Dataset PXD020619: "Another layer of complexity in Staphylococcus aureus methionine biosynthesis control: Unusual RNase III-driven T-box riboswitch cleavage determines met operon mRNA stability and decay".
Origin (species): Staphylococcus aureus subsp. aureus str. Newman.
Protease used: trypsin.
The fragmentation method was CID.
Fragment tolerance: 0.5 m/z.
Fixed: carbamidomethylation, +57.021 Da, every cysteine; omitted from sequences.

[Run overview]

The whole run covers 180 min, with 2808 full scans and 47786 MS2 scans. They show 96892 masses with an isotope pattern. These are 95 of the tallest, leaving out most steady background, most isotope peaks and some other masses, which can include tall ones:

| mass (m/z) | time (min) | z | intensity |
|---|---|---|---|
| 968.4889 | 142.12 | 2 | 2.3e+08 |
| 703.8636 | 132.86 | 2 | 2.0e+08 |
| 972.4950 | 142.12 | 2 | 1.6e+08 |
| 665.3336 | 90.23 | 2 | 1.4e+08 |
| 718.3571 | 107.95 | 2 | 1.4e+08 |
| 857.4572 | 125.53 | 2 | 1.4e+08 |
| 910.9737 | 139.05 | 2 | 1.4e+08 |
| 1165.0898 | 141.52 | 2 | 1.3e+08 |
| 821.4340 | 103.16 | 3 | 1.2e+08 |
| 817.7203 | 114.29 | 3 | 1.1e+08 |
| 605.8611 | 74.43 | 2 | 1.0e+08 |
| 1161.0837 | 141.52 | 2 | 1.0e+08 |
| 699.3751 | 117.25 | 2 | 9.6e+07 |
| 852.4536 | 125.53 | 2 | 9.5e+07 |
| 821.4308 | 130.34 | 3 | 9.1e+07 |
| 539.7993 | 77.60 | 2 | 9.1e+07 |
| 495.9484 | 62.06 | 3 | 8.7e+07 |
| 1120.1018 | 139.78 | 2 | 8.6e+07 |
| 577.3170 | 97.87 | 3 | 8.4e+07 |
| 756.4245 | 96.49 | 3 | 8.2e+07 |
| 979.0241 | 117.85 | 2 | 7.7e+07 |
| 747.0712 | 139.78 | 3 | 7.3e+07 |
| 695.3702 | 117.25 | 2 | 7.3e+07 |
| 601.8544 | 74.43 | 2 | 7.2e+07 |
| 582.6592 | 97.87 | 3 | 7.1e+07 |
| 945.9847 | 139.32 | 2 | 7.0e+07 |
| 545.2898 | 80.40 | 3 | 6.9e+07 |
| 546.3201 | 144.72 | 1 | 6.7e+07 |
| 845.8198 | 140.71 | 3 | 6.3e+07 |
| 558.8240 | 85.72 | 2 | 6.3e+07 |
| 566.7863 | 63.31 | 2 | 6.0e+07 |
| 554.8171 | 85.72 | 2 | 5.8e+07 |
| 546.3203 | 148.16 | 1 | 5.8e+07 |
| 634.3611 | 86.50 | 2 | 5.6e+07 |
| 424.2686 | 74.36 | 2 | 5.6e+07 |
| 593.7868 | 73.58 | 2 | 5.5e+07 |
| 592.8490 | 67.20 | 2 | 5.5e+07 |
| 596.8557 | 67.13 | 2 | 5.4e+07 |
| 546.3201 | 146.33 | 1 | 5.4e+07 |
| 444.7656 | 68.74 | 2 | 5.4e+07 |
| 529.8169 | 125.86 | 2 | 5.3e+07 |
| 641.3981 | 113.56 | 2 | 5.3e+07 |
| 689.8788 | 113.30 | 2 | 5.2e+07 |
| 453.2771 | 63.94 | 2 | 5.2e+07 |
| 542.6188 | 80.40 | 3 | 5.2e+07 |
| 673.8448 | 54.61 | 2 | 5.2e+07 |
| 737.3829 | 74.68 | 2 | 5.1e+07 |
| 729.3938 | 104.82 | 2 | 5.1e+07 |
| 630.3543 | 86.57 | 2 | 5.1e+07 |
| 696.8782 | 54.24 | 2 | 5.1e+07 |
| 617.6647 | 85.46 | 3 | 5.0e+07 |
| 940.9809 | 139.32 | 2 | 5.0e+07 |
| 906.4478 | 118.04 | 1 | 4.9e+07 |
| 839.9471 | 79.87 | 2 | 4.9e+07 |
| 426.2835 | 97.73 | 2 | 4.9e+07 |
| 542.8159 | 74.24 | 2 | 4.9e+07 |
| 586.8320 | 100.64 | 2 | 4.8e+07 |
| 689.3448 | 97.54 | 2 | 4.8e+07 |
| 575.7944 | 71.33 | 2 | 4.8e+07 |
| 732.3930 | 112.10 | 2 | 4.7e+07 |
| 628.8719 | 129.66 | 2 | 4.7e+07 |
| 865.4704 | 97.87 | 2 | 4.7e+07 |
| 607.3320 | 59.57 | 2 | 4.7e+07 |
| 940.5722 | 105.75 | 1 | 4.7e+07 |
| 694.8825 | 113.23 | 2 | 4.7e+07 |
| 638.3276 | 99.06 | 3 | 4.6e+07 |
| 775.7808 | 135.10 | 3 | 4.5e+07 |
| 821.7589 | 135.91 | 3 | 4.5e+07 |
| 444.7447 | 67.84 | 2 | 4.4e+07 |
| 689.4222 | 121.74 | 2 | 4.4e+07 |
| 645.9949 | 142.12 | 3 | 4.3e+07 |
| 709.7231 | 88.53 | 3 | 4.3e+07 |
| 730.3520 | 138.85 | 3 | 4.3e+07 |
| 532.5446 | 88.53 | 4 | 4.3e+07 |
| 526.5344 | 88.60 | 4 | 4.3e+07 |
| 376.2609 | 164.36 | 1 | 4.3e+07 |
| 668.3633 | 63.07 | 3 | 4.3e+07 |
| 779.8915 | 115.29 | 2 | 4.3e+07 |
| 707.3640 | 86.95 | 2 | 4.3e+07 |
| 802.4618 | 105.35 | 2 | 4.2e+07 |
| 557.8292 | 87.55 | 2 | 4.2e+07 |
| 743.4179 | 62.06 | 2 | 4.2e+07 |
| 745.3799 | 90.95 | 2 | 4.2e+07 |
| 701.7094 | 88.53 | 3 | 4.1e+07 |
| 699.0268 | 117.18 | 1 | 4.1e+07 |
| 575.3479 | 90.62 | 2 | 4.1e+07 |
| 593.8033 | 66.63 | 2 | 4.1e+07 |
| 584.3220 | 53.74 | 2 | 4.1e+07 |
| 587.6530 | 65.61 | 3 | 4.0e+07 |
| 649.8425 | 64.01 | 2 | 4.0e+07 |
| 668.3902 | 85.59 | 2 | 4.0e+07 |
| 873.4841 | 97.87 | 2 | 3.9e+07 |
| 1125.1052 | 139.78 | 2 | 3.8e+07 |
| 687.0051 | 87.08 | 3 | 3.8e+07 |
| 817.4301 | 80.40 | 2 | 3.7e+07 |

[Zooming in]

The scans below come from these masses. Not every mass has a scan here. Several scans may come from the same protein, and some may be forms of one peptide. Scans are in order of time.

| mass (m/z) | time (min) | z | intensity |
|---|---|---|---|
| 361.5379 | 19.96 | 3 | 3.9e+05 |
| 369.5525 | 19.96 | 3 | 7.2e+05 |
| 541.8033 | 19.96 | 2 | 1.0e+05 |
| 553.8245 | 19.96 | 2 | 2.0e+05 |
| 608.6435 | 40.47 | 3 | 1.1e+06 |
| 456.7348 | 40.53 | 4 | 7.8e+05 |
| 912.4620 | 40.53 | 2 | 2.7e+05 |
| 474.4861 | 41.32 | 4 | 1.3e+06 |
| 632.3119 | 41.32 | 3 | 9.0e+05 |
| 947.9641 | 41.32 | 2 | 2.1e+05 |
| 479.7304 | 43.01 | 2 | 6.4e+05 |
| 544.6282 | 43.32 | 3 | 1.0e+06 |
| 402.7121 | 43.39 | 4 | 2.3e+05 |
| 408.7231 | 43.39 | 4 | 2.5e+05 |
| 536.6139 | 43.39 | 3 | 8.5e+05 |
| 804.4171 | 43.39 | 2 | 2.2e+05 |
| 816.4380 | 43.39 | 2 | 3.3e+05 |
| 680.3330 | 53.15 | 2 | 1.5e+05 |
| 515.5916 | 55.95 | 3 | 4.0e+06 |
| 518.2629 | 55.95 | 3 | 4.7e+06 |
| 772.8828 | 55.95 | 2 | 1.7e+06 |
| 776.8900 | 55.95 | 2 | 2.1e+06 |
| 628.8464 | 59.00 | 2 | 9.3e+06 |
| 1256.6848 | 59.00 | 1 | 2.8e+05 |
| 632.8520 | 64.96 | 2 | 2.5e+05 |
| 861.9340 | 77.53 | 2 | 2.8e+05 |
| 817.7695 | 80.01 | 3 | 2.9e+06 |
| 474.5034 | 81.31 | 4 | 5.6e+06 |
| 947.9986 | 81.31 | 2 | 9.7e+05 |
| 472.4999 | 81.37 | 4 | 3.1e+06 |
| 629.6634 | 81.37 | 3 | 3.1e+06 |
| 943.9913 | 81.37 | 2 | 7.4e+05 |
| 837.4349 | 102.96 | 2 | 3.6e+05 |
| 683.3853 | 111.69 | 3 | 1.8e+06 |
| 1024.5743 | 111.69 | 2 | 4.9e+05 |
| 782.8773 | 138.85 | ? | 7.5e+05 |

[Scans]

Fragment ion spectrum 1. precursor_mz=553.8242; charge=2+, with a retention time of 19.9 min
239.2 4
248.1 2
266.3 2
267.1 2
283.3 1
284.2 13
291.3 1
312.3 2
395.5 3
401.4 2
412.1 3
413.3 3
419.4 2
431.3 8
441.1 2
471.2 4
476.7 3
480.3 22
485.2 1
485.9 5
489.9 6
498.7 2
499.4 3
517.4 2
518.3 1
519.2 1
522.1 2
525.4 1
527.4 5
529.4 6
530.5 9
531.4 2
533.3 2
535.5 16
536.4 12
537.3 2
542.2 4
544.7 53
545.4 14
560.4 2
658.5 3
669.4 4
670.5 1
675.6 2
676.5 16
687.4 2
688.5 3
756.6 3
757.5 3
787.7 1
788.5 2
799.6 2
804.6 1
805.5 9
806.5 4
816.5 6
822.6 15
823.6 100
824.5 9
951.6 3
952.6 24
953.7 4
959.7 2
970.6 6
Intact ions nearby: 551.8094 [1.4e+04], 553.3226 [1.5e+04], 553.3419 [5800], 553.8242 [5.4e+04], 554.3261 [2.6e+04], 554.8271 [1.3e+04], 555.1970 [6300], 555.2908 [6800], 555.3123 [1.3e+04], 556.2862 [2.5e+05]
Explained peaks: 291.3 -> y2 | 676.5 -> y5 | 823.6 -> y6 | 480.3 -> y7^2 | 284.2 -> b2 | 431.3 -> b3 | 560.4 -> b4 | 688.5 -> b5 | 816.5 -> b6 | 952.6 -> b7 | 529.4 -> y4-H2O | 530.5 -> y4-NH3 | 658.5 -> y5-H2O | 805.5 -> y6-H2O | 413.3 -> b3-H2O | 799.6 -> b6-NH3 | 544.7 -> prec-H2O^2 | 531.4 -> y4-NH3 M+1 | 824.5 -> y6 M+1 | 953.7 -> b7 M+1
Proposed sequence: FK(+8)FEQQK(+8)K(+8)
Posterior probability: 99%
Competing matches: none in contention
From: Translation initiation factor IF-3 (infC, A6QHL4)

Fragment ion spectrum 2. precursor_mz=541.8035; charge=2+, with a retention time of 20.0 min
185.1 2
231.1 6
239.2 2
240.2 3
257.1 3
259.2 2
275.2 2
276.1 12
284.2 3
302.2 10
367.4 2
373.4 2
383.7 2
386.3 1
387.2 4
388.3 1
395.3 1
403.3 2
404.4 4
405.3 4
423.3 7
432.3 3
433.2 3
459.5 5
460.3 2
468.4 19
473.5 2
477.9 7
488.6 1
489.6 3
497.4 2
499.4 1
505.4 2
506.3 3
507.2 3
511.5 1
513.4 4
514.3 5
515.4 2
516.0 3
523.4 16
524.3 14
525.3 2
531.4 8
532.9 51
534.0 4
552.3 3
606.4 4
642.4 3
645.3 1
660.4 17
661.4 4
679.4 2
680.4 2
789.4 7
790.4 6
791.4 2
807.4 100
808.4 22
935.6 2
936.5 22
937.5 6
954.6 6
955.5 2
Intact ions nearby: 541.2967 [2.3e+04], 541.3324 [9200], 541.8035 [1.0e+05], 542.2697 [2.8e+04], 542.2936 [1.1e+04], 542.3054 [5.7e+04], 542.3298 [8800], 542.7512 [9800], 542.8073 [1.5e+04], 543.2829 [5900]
Explained peaks: 275.2 -> y2 | 403.3 -> y3 | 531.4 -> y4 | 660.4 -> y5 | 807.4 -> y6 | 404.4 -> y6^2 | 468.4 -> y7^2 | 276.1 -> b2 | 423.3 -> b3 | 552.3 -> b4 | 808.4 -> b6 | 936.5 -> b7 | 513.4 -> y4-H2O | 514.3 -> y4-NH3 | 642.4 -> y5-H2O | 789.4 -> y6-H2O | 405.3 -> b3-H2O | 532.9 -> prec-H2O^2 | 661.4 -> y5 M+1 | 937.5 -> b7 M+1
Proposed sequence: FKFEQQKK
Posterior probability: 99%
Competing matches: none in contention
From: Translation initiation factor IF-3 (infC, A6QHL4)

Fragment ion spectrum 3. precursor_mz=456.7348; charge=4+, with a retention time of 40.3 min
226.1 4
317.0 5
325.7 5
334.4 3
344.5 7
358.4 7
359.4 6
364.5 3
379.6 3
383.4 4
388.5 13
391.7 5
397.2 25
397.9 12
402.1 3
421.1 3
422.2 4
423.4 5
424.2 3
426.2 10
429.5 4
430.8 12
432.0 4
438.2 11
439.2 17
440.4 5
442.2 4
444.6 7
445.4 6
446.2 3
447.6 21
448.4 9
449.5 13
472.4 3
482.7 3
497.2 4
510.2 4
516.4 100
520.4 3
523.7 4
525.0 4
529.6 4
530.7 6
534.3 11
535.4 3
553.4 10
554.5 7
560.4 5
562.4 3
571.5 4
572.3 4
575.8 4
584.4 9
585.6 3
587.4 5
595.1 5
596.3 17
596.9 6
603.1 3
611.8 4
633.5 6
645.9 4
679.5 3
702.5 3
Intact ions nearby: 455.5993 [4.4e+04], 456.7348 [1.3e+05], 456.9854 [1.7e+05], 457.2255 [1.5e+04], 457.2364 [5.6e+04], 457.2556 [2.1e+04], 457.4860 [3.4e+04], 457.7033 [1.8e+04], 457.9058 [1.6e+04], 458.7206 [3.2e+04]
Explained peaks: 226.1 -> y2 | 516.4 -> y9^2 | 596.3 -> y10^2 | 534.3 -> b5 | 397.2 -> b7^2 | 535.4 -> b5 M+1
Proposed sequence: K(+8)NPGEVCPAK(+8)WEEGAK(+8)
Posterior probability: 98%
Competing matches: none in contention
From: Alkyl hydroperoxide reductase C (ahpC, P0A0B5)

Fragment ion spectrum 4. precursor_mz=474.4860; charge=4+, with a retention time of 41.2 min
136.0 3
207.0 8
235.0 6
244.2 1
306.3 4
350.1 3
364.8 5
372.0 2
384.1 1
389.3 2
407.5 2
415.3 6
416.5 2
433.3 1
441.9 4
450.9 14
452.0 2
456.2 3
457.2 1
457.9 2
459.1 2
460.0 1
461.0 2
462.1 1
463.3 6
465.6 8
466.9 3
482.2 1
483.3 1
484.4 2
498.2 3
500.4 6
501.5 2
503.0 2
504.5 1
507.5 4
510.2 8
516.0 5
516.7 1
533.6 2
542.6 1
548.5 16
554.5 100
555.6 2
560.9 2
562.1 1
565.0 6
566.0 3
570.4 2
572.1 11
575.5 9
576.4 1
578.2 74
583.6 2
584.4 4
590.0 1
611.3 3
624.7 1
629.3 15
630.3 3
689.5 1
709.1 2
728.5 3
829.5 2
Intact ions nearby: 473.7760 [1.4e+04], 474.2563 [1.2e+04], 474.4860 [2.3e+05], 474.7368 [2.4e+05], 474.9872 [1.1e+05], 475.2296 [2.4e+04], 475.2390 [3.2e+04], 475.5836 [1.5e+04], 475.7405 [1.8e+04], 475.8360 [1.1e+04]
Explained peaks: 500.4 -> y4 | 629.3 -> y5 | 728.5 -> y6 | 364.8 -> y6^2 | 415.3 -> y7^2 | 450.9 -> y8^2 | 507.5 -> y9^2 | 565.0 -> y10^2 | 554.5 -> y14^3 | 578.2 -> y15^3 | 235.0 -> b2 | 350.1 -> b3 | 584.4 -> b10^2 | 611.3 -> y5-H2O | 572.1 -> y15-H2O^3 | 575.5 -> b10-H2O^2 | 207.0 -> a2 | 501.5 -> y4 M+1 | 630.3 -> y5 M+1
Proposed sequence: YADECKDIATVEQKPK
Posterior probability: 99%
Competing matches: none in contention
From: Translation initiation factor IF-3 (infC, A6QHL4)

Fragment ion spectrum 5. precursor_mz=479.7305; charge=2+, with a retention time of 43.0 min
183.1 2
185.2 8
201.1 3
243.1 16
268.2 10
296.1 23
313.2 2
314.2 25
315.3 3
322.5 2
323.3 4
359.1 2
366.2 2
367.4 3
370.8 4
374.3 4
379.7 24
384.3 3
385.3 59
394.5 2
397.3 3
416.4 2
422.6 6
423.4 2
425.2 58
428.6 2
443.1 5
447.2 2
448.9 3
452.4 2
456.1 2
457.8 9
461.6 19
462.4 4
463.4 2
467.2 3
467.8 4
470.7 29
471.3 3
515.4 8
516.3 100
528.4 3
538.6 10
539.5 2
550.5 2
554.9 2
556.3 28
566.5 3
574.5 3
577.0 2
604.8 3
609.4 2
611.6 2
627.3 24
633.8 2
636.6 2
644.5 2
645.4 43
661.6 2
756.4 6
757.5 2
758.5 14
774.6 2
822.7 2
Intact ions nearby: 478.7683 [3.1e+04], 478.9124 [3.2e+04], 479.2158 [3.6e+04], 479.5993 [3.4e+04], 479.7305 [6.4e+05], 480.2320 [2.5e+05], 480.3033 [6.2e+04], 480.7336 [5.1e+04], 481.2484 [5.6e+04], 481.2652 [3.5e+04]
Explained peaks: 185.2 -> y1 | 385.3 -> y3 | 516.3 -> y4 | 645.4 -> y5 | 758.5 -> y6 | 379.7 -> y6^2 | 367.4 -> y3-H2O | 183.1 -> b2-H2O | 425.2 -> b4-H2O | 556.3 -> b5-H2O | 756.4 -> b7-H2O | 296.1 -> b3-H2O or y2-H2O | 314.2 -> y2 or b3 | 627.3 -> b6-H2O or y5-H2O | 470.7 -> prec-H2O^2 | 757.5 -> b7-H2O M+1
Proposed sequence: EALEMAER(+10)
Posterior probability: 99%
Competing matches: none in contention
From: Translation initiation factor IF-3 (infC, A6QHL4)

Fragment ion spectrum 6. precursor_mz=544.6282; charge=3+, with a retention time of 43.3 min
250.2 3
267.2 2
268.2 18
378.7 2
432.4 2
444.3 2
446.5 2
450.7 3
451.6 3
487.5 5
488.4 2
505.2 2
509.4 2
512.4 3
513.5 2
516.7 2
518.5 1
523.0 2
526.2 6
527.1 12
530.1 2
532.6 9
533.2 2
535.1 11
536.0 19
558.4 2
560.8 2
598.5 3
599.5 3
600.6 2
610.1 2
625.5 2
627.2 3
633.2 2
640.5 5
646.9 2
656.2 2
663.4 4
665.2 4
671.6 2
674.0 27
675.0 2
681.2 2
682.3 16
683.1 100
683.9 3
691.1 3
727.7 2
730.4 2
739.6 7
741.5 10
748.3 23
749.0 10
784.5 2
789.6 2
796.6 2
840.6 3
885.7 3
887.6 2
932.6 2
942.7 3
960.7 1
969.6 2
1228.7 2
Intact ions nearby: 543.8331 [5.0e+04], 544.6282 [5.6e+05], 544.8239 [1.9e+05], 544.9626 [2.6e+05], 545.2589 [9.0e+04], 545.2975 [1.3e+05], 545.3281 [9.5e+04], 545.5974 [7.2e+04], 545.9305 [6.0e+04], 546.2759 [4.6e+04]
Explained peaks: 268.2 -> y2 | 512.4 -> y4 | 640.5 -> y5 | 741.5 -> y6 | 840.6 -> y7 | 969.6 -> y8 | 627.2 -> y10^2 | 691.1 -> y11^2 | 748.3 -> y12^2 | 527.1 -> b4 | 663.4 -> b5 | 683.1 -> b11^2 | 674.0 -> b11-H2O^2
Proposed sequence: K(+8)DQFK(+8)EVTQEDLK(+8)
Posterior probability: 99%
Competing matches: none in contention
From: Alkyl hydroperoxide reductase C (ahpC, P0A0B5)

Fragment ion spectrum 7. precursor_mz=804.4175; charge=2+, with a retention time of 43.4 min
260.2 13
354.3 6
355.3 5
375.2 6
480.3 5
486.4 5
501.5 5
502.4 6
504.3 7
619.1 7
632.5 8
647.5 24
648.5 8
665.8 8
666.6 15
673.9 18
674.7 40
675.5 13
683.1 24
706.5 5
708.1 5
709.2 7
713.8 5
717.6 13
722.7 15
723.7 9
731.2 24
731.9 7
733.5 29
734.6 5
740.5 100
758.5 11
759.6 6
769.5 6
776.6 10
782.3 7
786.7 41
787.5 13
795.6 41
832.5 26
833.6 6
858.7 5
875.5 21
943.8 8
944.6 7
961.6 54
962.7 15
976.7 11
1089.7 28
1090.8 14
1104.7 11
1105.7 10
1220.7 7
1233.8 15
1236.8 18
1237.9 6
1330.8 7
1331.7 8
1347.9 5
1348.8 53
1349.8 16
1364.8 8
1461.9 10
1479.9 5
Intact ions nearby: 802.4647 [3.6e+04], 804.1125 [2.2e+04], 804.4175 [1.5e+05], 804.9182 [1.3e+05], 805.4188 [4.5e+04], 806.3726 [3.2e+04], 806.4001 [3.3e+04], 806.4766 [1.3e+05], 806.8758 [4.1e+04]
Explained peaks: 260.2 -> y2 | 375.2 -> y3 | 504.3 -> y4 | 632.5 -> y5 | 733.5 -> y6 | 832.5 -> y7 | 961.6 -> y8 | 1089.7 -> y9 | 1236.8 -> y10 | 619.1 -> y10^2 | 1364.8 -> y11 | 683.1 -> y11^2 | 1479.9 -> y12 | 740.5 -> y12^2 | 647.5 -> b5 | 776.6 -> b6 | 875.5 -> b7 | 976.7 -> b8 | 1104.7 -> b9 | 1233.8 -> b10 | 1348.8 -> b11 | 1461.9 -> b12 | 486.4 -> y4-H2O | 1347.9 -> y11-NH3 | 354.3 -> b3-H2O | 501.5 -> b4-H2O | 502.4 -> b4-NH3 | 758.5 -> b6-H2O | 858.7 -> b7-NH3 | 1330.8 -> b11-H2O | 1331.7 -> b11-NH3 | 795.6 -> prec-H2O^2 | 648.5 -> b5 M+1 | 734.6 -> y6 M+1 | 833.6 -> y7 M+1 | 962.7 -> y8 M+1 | 1090.8 -> y9 M+1 | 1105.7 -> b9 M+1 | 1237.9 -> y10 M+1 | 1349.8 -> b11 M+1
Proposed sequence: KDQFKEVTQEDLK
Posterior probability: 99%
Competing matches: none in contention
From: Alkyl hydroperoxide reductase C (ahpC, P0A0B5)

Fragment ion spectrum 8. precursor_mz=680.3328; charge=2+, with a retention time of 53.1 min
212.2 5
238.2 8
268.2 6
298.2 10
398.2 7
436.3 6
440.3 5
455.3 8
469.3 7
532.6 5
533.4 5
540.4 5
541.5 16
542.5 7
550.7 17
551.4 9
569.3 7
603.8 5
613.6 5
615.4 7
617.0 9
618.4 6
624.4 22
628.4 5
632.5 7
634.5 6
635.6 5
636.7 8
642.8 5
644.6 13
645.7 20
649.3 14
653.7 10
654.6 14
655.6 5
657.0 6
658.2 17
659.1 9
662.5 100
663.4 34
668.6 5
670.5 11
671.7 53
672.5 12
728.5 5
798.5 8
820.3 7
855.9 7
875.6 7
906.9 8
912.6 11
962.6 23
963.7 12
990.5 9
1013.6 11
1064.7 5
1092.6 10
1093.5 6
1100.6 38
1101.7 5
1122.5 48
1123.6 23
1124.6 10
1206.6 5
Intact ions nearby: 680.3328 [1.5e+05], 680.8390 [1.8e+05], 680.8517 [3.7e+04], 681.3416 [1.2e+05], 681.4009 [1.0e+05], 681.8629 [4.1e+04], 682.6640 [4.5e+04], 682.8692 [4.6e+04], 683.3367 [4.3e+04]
Explained peaks: 268.2 -> y2 | 728.5 -> y6 | 962.6 -> y8 | 1122.5 -> y9 | 238.2 -> b2 | 398.2 -> b3 | 632.5 -> b5 | 1092.6 -> b9 | 615.4 -> b5-NH3 | 671.7 -> prec-H2O^2 | 1093.5 -> b9 M+1 | 1123.6 -> y9 M+1
Proposed sequence: TK(+8)CSFEMAELK(+8)
Posterior probability: 99%
Competing matches: none in contention
From: Aspartate carbamoyltransferase catalytic subunit (pyrB, A6QGA1)

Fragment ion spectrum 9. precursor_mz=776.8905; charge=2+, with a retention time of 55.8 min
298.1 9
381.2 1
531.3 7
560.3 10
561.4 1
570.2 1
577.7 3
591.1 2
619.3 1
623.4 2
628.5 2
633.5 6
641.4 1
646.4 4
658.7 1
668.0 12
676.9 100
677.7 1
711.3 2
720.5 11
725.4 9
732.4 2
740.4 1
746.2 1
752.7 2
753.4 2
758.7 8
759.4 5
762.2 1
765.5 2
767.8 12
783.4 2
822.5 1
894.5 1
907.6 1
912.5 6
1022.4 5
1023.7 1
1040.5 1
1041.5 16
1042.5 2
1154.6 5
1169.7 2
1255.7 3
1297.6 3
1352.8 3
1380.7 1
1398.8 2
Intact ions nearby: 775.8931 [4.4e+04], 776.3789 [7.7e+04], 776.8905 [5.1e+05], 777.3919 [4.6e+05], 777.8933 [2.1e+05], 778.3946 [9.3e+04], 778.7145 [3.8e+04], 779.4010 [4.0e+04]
Explained peaks: 531.3 -> y4 | 646.4 -> y5 | 783.4 -> y6 | 912.5 -> y7 | 1041.5 -> y8 | 1154.6 -> y9 | 577.7 -> y9^2 | 1255.7 -> y10 | 1352.8 -> y11 | 676.9 -> y11^2 | 720.5 -> y12^2 | 298.1 -> b3 | 641.4 -> b6 | 1022.4 -> b9 | 1169.7 -> b10 | 1297.6 -> b11 | 765.5 -> y6-H2O | 668.0 -> y11-H2O^2 | 623.4 -> b6-H2O | 767.8 -> prec-H2O^2 | 1042.5 -> y8 M+1
Proposed sequence: LSPTIEEHDFQTK(+8)
Posterior probability: 99%
Competing matches: none in contention
From: Translation initiation factor IF-3 (infC, A6QHL4)

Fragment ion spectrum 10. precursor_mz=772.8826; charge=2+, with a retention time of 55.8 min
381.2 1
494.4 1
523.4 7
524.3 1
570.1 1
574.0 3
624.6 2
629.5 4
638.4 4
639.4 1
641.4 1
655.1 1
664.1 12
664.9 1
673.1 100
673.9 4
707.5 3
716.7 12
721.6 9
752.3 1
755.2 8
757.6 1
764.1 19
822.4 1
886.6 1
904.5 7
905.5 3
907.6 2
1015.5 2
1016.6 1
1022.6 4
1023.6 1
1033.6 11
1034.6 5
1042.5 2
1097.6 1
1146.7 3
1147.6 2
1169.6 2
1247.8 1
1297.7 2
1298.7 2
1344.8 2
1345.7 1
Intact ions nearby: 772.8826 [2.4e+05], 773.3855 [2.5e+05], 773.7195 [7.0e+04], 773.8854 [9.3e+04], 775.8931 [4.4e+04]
Against scan 9, the neutral mass is about 8.02 Da lighter. The peaks in common include that scan's b6, b9, b10 and b11. Shifted by that mass: scan 9's y4 to 523.4, y5 to 638.4, y7 to 904.5, y8 to 1033.6, y9 to 1146.7.
Explained peaks: 523.4 -> y4 | 638.4 -> y5 | 904.5 -> y7 | 1033.6 -> y8 | 1146.7 -> y9 | 574.0 -> y9^2 | 624.6 -> y10^2 | 1344.8 -> y11 | 673.1 -> y11^2 | 716.7 -> y12^2 | 641.4 -> b6 | 1022.6 -> b9 | 1169.6 -> b10 | 1297.7 -> b11 | 664.1 -> y11-H2O^2 | 707.5 -> y12-H2O^2 | 764.1 -> prec-H2O^2 | 524.3 -> y4 M+1 | 639.4 -> y5 M+1 | 905.5 -> y7 M+1 | 1023.6 -> b9 M+1 | 1034.6 -> y8 M+1 | 1147.6 -> y9 M+1 | 1298.7 -> b11 M+1 | 1345.7 -> y11 M+1
Proposed sequence: LSPTIEEHDFQTK
Posterior probability: 99%
Competing matches: none in contention
From: Translation initiation factor IF-3 (infC, A6QHL4)

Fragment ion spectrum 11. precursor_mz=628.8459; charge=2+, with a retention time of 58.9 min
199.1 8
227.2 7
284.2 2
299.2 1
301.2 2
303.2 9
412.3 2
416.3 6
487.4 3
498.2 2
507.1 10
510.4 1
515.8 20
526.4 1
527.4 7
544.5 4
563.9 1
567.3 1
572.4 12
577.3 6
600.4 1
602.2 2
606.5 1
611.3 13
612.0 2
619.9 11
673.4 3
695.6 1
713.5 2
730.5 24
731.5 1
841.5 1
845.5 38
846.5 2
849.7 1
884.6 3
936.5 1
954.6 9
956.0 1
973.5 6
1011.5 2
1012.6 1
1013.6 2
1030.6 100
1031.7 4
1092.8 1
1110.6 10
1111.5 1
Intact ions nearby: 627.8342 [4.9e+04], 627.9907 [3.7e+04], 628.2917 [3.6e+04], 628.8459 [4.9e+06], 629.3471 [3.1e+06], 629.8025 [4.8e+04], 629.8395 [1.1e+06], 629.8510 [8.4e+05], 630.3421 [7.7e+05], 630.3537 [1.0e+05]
Explained peaks: 303.2 -> y3 | 416.3 -> y4 | 544.5 -> y5 | 673.4 -> y6 | 730.5 -> y7 | 845.5 -> y8 | 973.5 -> y9 | 487.4 -> y9^2 | 1030.6 -> y10 | 515.8 -> y10^2 | 572.4 -> y11^2 | 227.2 -> b2 | 284.2 -> b3 | 412.3 -> b4 | 954.6 -> b9 | 1011.5 -> b10 | 1110.6 -> b11 | 1013.6 -> y10-NH3 | 507.1 -> y10-H2O^2 | 199.1 -> a2 | 619.9 -> prec-H2O^2 | 731.5 -> y7 M+1 | 846.5 -> y8 M+1 | 1031.7 -> y10 M+1 | 1111.5 -> b11 M+1
Proposed sequence: LIGQDGEQIGVK
Posterior probability: 99%
Competing matches: none in contention
From: Translation initiation factor IF-3 (infC, A6QHL4)

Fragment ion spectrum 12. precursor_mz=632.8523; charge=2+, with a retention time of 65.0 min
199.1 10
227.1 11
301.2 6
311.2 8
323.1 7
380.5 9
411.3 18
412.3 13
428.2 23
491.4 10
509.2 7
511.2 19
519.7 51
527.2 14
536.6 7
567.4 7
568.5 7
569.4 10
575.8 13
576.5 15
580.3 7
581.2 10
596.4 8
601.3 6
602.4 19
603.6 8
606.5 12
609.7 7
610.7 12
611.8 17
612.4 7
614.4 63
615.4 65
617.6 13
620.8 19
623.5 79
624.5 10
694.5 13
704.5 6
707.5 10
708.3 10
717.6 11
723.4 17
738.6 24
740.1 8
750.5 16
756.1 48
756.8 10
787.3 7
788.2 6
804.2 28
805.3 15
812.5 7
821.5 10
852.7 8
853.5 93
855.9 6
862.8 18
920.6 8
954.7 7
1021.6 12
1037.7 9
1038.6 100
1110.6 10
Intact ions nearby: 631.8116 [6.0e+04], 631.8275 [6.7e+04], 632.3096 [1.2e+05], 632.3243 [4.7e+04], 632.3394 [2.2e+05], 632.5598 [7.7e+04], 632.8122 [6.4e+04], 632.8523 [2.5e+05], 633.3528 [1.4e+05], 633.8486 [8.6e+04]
Compared with scan 11, the neutral mass is about 8.01 Da heavier. Shared peaks include scan 11's b2, b4, b9 and b11. Moved by the same mass, divided by the ion's charge: that scan's y3 to 311.2, y7 to 738.6, y8 to 853.5, y9^2 to 491.4, y10 to 1038.6.
Explained peaks: 311.2 -> y3 | 738.6 -> y7 | 853.5 -> y8 | 491.4 -> y9^2 | 1038.6 -> y10 | 519.7 -> y10^2 | 576.5 -> y11^2 | 227.1 -> b2 | 412.3 -> b4 | 954.7 -> b9 | 1110.6 -> b11 | 567.4 -> b6-NH3 | 623.5 -> prec-H2O^2
Proposed sequence: LIGQDGEQIGVK(+8)
Posterior probability: 99%
Competing matches: none in contention
From: Translation initiation factor IF-3 (infC, A6QHL4)

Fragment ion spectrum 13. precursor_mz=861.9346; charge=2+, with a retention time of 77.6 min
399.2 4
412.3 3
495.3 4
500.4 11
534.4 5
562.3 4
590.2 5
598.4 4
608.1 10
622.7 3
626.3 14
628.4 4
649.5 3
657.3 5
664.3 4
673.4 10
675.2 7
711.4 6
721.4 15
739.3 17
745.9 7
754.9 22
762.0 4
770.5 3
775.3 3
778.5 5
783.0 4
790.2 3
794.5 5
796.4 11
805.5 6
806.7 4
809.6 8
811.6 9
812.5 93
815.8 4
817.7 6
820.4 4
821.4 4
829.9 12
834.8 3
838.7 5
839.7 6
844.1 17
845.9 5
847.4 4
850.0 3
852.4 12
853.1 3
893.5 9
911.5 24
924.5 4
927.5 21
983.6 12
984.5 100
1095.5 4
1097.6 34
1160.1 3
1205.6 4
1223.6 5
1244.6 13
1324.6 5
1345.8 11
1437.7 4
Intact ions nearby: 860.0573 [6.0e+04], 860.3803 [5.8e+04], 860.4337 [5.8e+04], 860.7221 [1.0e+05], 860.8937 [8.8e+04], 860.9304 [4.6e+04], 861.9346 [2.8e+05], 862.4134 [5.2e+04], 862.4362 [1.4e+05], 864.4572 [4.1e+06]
Explained peaks: 399.2 -> y3 | 500.4 -> y4 | 628.4 -> y5 | 812.5 -> y7 | 927.5 -> y8 | 984.5 -> y9 | 1097.6 -> y10 | 1244.6 -> y11 | 1345.8 -> y12 | 673.4 -> y12^2 | 754.9 -> y13^2 | 805.5 -> y14^2 | 626.3 -> b5 | 739.3 -> b6 | 796.4 -> b7 | 911.5 -> b8 | 1095.5 -> b10 | 1223.6 -> b11 | 1324.6 -> b12 | 1437.7 -> b13 | 794.5 -> y7-H2O | 721.4 -> b6-H2O | 778.5 -> b7-H2O | 893.5 -> b8-H2O | 1205.6 -> b11-H2O | 598.4 -> a5 | 711.4 -> a6 | 853.1 -> prec-H2O^2
Proposed sequence: ITYTM(ox)IGDPSQTITR(+10)
Posterior probability: 99%
Competing matches: none in contention
From: Alkyl hydroperoxide reductase C (ahpC, P0A0B5)

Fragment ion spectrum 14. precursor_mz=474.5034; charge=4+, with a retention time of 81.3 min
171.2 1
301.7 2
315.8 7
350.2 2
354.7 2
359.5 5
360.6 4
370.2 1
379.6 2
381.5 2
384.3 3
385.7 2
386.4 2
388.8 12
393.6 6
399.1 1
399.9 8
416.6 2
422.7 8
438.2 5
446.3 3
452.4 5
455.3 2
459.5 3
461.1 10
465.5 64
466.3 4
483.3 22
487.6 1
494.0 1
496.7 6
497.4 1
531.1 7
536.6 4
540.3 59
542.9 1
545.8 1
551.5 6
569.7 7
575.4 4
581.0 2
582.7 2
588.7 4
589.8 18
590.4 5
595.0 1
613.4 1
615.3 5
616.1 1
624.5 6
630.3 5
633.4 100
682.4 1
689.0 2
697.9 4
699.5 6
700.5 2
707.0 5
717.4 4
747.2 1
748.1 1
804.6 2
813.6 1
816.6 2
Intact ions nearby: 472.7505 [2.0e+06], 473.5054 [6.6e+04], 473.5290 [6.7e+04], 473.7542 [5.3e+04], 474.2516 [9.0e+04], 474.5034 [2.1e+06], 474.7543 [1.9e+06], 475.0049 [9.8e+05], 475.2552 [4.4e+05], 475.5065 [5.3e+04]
Explained peaks: 388.8 -> y6^2 | 540.3 -> y9^2 | 589.8 -> y10^2 | 633.4 -> y11^2 | 707.0 -> y12^2 | 384.3 -> b4 | 483.3 -> b5 | 630.3 -> b6 | 717.4 -> b7 | 452.4 -> b9^2 | 399.9 -> b8-H2O^2
Proposed sequence: LGVNVFSVSTDTHFVHK(+8)
Posterior probability: 99%
Competing matches: none in contention
From: Alkyl hydroperoxide reductase C (ahpC, P0A0B5)

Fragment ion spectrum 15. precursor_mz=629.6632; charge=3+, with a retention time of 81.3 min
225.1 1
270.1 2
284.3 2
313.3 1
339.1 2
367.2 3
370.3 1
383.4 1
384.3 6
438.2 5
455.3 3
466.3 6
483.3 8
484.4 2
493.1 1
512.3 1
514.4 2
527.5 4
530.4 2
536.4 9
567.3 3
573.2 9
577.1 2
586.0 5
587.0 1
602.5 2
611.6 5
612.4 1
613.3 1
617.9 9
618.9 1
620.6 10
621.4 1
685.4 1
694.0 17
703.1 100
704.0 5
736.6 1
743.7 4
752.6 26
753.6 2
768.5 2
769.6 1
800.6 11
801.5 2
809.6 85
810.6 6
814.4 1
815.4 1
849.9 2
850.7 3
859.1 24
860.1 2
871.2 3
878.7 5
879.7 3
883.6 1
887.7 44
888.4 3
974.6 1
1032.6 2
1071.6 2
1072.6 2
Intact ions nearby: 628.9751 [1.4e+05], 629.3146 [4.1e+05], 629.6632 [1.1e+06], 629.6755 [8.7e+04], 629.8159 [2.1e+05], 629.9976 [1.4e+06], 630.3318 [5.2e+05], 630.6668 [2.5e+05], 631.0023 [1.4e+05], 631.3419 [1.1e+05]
Compared with scan 14, the neutral mass is about 8.02 Da lighter. Shared peaks include scan 14's b4 and b5. Shifted by that mass, divided by the ion's charge: that scan's y9^2 to 536.4, y10^2 to 586.0, y12^2 to 703.1.
Explained peaks: 768.5 -> y6 | 536.4 -> y9^2 | 586.0 -> y10^2 | 703.1 -> y12^2 | 752.6 -> y13^2 | 809.6 -> y14^2 | 859.1 -> y15^2 | 573.2 -> y15^3 | 887.7 -> y16^2 | 270.1 -> b3 | 384.3 -> b4 | 483.3 -> b5 | 871.2 -> b16^2 | 620.6 -> y11-H2O^2 | 694.0 -> y12-H2O^2 | 800.6 -> y14-H2O^2 | 367.2 -> b4-NH3 | 466.3 -> b5-NH3 | 455.3 -> a5 | 484.4 -> b5 M+1 | 769.6 -> y6 M+1
Proposed sequence: LGVNVFSVSTDTHFVHK
Posterior probability: 99%
Competing matches: none in contention
From: Alkyl hydroperoxide reductase C (ahpC, P0A0B5)

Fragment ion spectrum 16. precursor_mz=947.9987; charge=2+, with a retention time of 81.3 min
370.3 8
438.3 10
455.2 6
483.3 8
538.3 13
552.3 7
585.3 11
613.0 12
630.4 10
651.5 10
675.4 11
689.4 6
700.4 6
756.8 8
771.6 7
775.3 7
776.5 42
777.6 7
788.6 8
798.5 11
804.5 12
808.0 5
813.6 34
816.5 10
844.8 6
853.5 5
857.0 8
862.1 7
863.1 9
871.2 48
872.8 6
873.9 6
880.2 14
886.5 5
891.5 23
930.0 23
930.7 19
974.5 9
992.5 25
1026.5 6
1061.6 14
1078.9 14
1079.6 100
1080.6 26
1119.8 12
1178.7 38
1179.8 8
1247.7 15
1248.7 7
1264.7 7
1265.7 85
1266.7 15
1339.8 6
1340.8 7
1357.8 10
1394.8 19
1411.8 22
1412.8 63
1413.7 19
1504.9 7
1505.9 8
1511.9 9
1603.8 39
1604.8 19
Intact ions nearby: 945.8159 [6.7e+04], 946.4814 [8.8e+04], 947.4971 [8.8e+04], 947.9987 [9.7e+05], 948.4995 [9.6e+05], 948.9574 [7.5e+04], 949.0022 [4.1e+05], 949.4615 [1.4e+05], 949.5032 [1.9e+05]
Against scan 15, the neutral mass is about 8.02 Da heavier. Shared peaks include that scan's b5 and b16^2. Moved by the same mass, divided by the ion's charge: that scan's y6 to 776.5, y14^2 to 813.6, y15^2 to 863.1.
Explained peaks: 538.3 -> y4 | 675.4 -> y5 | 776.5 -> y6 | 891.5 -> y7 | 992.5 -> y8 | 1079.6 -> y9 | 1178.7 -> y10 | 1265.7 -> y11 | 1412.8 -> y12 | 1511.9 -> y13 | 813.6 -> y14^2 | 863.1 -> y15^2 | 483.3 -> b5 | 630.4 -> b6 | 816.5 -> b8 | 1357.8 -> b13 | 1504.9 -> b14 | 1603.8 -> b15 | 871.2 -> b16^2 | 974.5 -> y8-H2O | 1061.6 -> y9-H2O | 1247.7 -> y11-H2O | 804.5 -> y14-H2O^2 | 700.4 -> b7-NH3 | 798.5 -> b8-H2O | 886.5 -> b9-NH3 | 1339.8 -> b13-H2O | 1340.8 -> b13-NH3 | 455.2 -> a5 | 689.4 -> a7 | 777.6 -> y6 M+1 | 1080.6 -> y9 M+1 | 1179.8 -> y10 M+1 | 1266.7 -> y11 M+1 | 1413.7 -> y12 M+1 | 1505.9 -> b14 M+1 | 1604.8 -> b15 M+1
Proposed sequence: LGVNVFSVSTDTHFVHK(+8)
Posterior probability: 99%
Competing matches: none in contention
From: Alkyl hydroperoxide reductase C (ahpC, P0A0B5)

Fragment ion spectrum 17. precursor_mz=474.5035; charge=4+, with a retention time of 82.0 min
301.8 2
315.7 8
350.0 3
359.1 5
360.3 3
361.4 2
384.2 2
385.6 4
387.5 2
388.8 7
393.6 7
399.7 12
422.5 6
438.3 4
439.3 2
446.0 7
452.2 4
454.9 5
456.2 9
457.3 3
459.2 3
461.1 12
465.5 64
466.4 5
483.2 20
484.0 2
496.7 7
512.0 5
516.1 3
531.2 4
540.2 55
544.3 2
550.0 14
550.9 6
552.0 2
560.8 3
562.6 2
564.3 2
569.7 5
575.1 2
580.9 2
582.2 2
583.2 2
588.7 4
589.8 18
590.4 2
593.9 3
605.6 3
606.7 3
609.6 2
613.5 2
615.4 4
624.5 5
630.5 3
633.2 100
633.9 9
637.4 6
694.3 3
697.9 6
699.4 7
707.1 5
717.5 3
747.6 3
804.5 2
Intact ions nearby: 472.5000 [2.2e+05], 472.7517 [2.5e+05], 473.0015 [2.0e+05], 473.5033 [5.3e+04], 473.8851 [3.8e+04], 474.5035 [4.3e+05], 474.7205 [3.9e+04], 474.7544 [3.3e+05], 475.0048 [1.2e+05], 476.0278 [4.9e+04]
The same precursor as scan 14. Shared peaks include scan 14's b4, b5, b7, y9^2, y10^2 and y11^2.
Explained peaks: 540.2 -> y9^2 | 589.8 -> y10^2 | 633.2 -> y11^2 | 384.2 -> b4 | 483.2 -> b5 | 717.5 -> b7 | 399.7 -> b8-H2O^2
Proposed sequence: LGVNVFSVSTDTHFVHK(+8)
Posterior probability: 99%
Competing matches: none in contention
From: Alkyl hydroperoxide reductase C (ahpC, P0A0B5)

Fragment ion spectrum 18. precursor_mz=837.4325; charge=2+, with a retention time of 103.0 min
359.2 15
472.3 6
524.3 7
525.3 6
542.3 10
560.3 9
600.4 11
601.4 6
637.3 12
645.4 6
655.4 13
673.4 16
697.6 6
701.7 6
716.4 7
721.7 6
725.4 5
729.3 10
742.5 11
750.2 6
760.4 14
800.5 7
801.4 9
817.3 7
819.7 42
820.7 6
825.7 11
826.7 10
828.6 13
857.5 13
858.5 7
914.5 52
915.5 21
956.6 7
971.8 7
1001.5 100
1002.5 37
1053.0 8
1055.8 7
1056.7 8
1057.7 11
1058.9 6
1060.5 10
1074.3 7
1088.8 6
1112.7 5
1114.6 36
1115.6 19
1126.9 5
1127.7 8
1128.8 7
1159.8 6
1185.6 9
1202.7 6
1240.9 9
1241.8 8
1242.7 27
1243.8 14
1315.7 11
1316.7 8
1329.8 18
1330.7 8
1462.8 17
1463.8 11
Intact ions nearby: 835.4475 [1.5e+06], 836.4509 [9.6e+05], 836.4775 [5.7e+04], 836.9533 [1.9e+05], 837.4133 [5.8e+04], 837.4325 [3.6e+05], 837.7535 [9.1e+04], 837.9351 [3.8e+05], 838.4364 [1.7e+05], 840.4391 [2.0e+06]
Explained peaks: 359.2 -> y3 | 472.3 -> y4 | 600.4 -> y5 | 729.3 -> y6 | 800.5 -> y7 | 857.5 -> y8 | 914.5 -> y9 | 1001.5 -> y10 | 1114.6 -> y11 | 1185.6 -> y12 | 1242.7 -> y13 | 1329.8 -> y14 | 560.3 -> b7 | 673.4 -> b8 | 760.4 -> b9 | 817.3 -> b10 | 1202.7 -> b14 | 1315.7 -> b15 | 1462.8 -> b16 | 542.3 -> b7-H2O | 655.4 -> b8-H2O | 742.5 -> b9-H2O | 645.4 -> a8 | 828.6 -> prec-H2O^2 | 858.5 -> y8 M+1 | 915.5 -> y9 M+1 | 1002.5 -> y10 M+1 | 1115.6 -> y11 M+1 | 1243.8 -> y13 M+1 | 1316.7 -> b15 M+1 | 1330.7 -> y14 M+1 | 1463.8 -> b16 M+1
Proposed sequence: SSGLSGAISGGAEQLFGK(+8)
Posterior probability: 99%
Competing matches: none in contention
From: Probable protein-export membrane protein SecG (secG, Q99VK3)

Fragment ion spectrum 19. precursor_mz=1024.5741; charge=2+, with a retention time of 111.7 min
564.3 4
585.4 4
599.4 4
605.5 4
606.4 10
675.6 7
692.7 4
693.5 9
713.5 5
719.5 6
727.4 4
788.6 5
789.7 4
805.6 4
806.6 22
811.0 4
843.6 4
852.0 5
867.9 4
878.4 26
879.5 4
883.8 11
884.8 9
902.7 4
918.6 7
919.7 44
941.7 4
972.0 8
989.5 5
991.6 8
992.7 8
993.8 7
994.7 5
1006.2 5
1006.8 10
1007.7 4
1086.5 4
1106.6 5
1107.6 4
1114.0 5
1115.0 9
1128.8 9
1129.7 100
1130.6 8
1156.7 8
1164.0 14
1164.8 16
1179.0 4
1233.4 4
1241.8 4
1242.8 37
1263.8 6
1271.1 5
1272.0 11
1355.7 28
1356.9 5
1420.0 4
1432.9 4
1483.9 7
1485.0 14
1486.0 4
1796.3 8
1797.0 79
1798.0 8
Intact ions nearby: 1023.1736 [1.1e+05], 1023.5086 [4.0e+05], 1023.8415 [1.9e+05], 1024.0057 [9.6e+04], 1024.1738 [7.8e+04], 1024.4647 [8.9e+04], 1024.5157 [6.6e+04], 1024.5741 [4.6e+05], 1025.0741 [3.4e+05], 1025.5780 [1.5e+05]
Explained peaks: 585.4 -> y5 | 713.5 -> y6 | 1129.7 -> y10 | 1242.8 -> y11 | 1355.7 -> y12 | 1485.0 -> y13 | 811.0 -> y14^2 | 693.5 -> b6 | 806.6 -> b7 | 919.7 -> b8 | 1164.0 -> b10 | 1797.0 -> b16 | 675.6 -> b6-H2O | 788.6 -> b7-H2O | 902.7 -> b8-NH3 | 1130.6 -> y10 M+1 | 1356.9 -> y12 M+1 | 1486.0 -> y13 M+1 | 1798.0 -> b16 M+1
Proposed sequence: SLINK(+8)EILPFTAQAFDPK(+8)
Posterior probability: 99%
Competing matches: none in contention
From: Alkyl hydroperoxide reductase C (ahpC, P0A0B5)

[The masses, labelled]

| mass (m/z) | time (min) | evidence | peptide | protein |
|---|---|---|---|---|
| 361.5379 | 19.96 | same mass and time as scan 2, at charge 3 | FKFEQQKK | infC |
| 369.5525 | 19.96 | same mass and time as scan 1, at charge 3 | FK(+8)FEQQK(+8)K(+8) | infC |
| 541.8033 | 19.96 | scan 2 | FKFEQQKK | infC |
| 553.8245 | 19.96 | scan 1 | FK(+8)FEQQK(+8)K(+8) | infC |
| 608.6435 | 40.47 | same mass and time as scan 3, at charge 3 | K(+8)NPGEVCPAK(+8)WEEGAK(+8) | ahpC |
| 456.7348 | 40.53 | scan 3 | K(+8)NPGEVCPAK(+8)WEEGAK(+8) | ahpC |
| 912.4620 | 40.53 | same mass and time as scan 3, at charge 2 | K(+8)NPGEVCPAK(+8)WEEGAK(+8) | ahpC |
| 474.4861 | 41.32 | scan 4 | YADECKDIATVEQKPK | infC |
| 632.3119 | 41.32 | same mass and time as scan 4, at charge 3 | YADECKDIATVEQKPK | infC |
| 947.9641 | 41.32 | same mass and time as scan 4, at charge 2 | YADECKDIATVEQKPK | infC |
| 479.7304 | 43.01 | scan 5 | EALEMAER(+10) | infC |
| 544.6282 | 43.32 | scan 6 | K(+8)DQFK(+8)EVTQEDLK(+8) | ahpC |
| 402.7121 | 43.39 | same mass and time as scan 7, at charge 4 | KDQFKEVTQEDLK | ahpC |
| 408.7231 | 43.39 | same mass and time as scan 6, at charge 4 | K(+8)DQFK(+8)EVTQEDLK(+8) | ahpC |
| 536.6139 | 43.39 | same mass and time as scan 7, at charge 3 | KDQFKEVTQEDLK | ahpC |
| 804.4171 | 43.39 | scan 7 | KDQFKEVTQEDLK | ahpC |
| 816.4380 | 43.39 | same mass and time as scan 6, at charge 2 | K(+8)DQFK(+8)EVTQEDLK(+8) | ahpC |
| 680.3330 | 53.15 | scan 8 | TK(+8)CSFEMAELK(+8) | pyrB |
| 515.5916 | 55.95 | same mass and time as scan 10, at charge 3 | LSPTIEEHDFQTK | infC |
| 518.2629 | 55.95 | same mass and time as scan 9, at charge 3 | LSPTIEEHDFQTK(+8) | infC |
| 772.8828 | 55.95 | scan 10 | LSPTIEEHDFQTK | infC |
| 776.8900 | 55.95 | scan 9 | LSPTIEEHDFQTK(+8) | infC |
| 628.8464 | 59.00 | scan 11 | LIGQDGEQIGVK | infC |
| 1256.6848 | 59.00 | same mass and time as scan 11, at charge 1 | LIGQDGEQIGVK | infC |
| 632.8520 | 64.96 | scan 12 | LIGQDGEQIGVK(+8) | infC |
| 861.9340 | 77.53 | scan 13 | ITYTM(ox)IGDPSQTITR(+10) | ahpC |
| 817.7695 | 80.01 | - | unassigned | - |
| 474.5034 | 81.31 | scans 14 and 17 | LGVNVFSVSTDTHFVHK(+8) | ahpC |
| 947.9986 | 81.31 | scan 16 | LGVNVFSVSTDTHFVHK(+8) | ahpC |
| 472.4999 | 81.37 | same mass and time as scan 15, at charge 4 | LGVNVFSVSTDTHFVHK | ahpC |
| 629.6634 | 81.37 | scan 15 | LGVNVFSVSTDTHFVHK | ahpC |
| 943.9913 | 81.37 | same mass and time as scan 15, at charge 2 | LGVNVFSVSTDTHFVHK | ahpC |
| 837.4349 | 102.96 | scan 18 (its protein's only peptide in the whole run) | SSGLSGAISGGAEQLFGK(+8) | secG (rests on one peptide) |
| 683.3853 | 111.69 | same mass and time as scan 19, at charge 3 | SLINK(+8)EILPFTAQAFDPK(+8) | ahpC |
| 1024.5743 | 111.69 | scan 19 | SLINK(+8)EILPFTAQAFDPK(+8) | ahpC |
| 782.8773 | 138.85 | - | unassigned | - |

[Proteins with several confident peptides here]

- Scans 1, 2, 4, 5, 9, 10, 11 and 12: 5 peptides of Translation initiation factor IF-3 (infC, A6QHL4). These scans cover residues 22-33, 37-44, 69-76, 94-106 and 144-159 of its 175 residues.
- Scans 3, 6, 7, 13, 14, 15, 16, 17 and 19: 5 peptides of Alkyl hydroperoxide reductase C (ahpC, P0A0B5). These scans cover residues 2-32, 66-82, 94-108 and 162-177 of its 189 residues.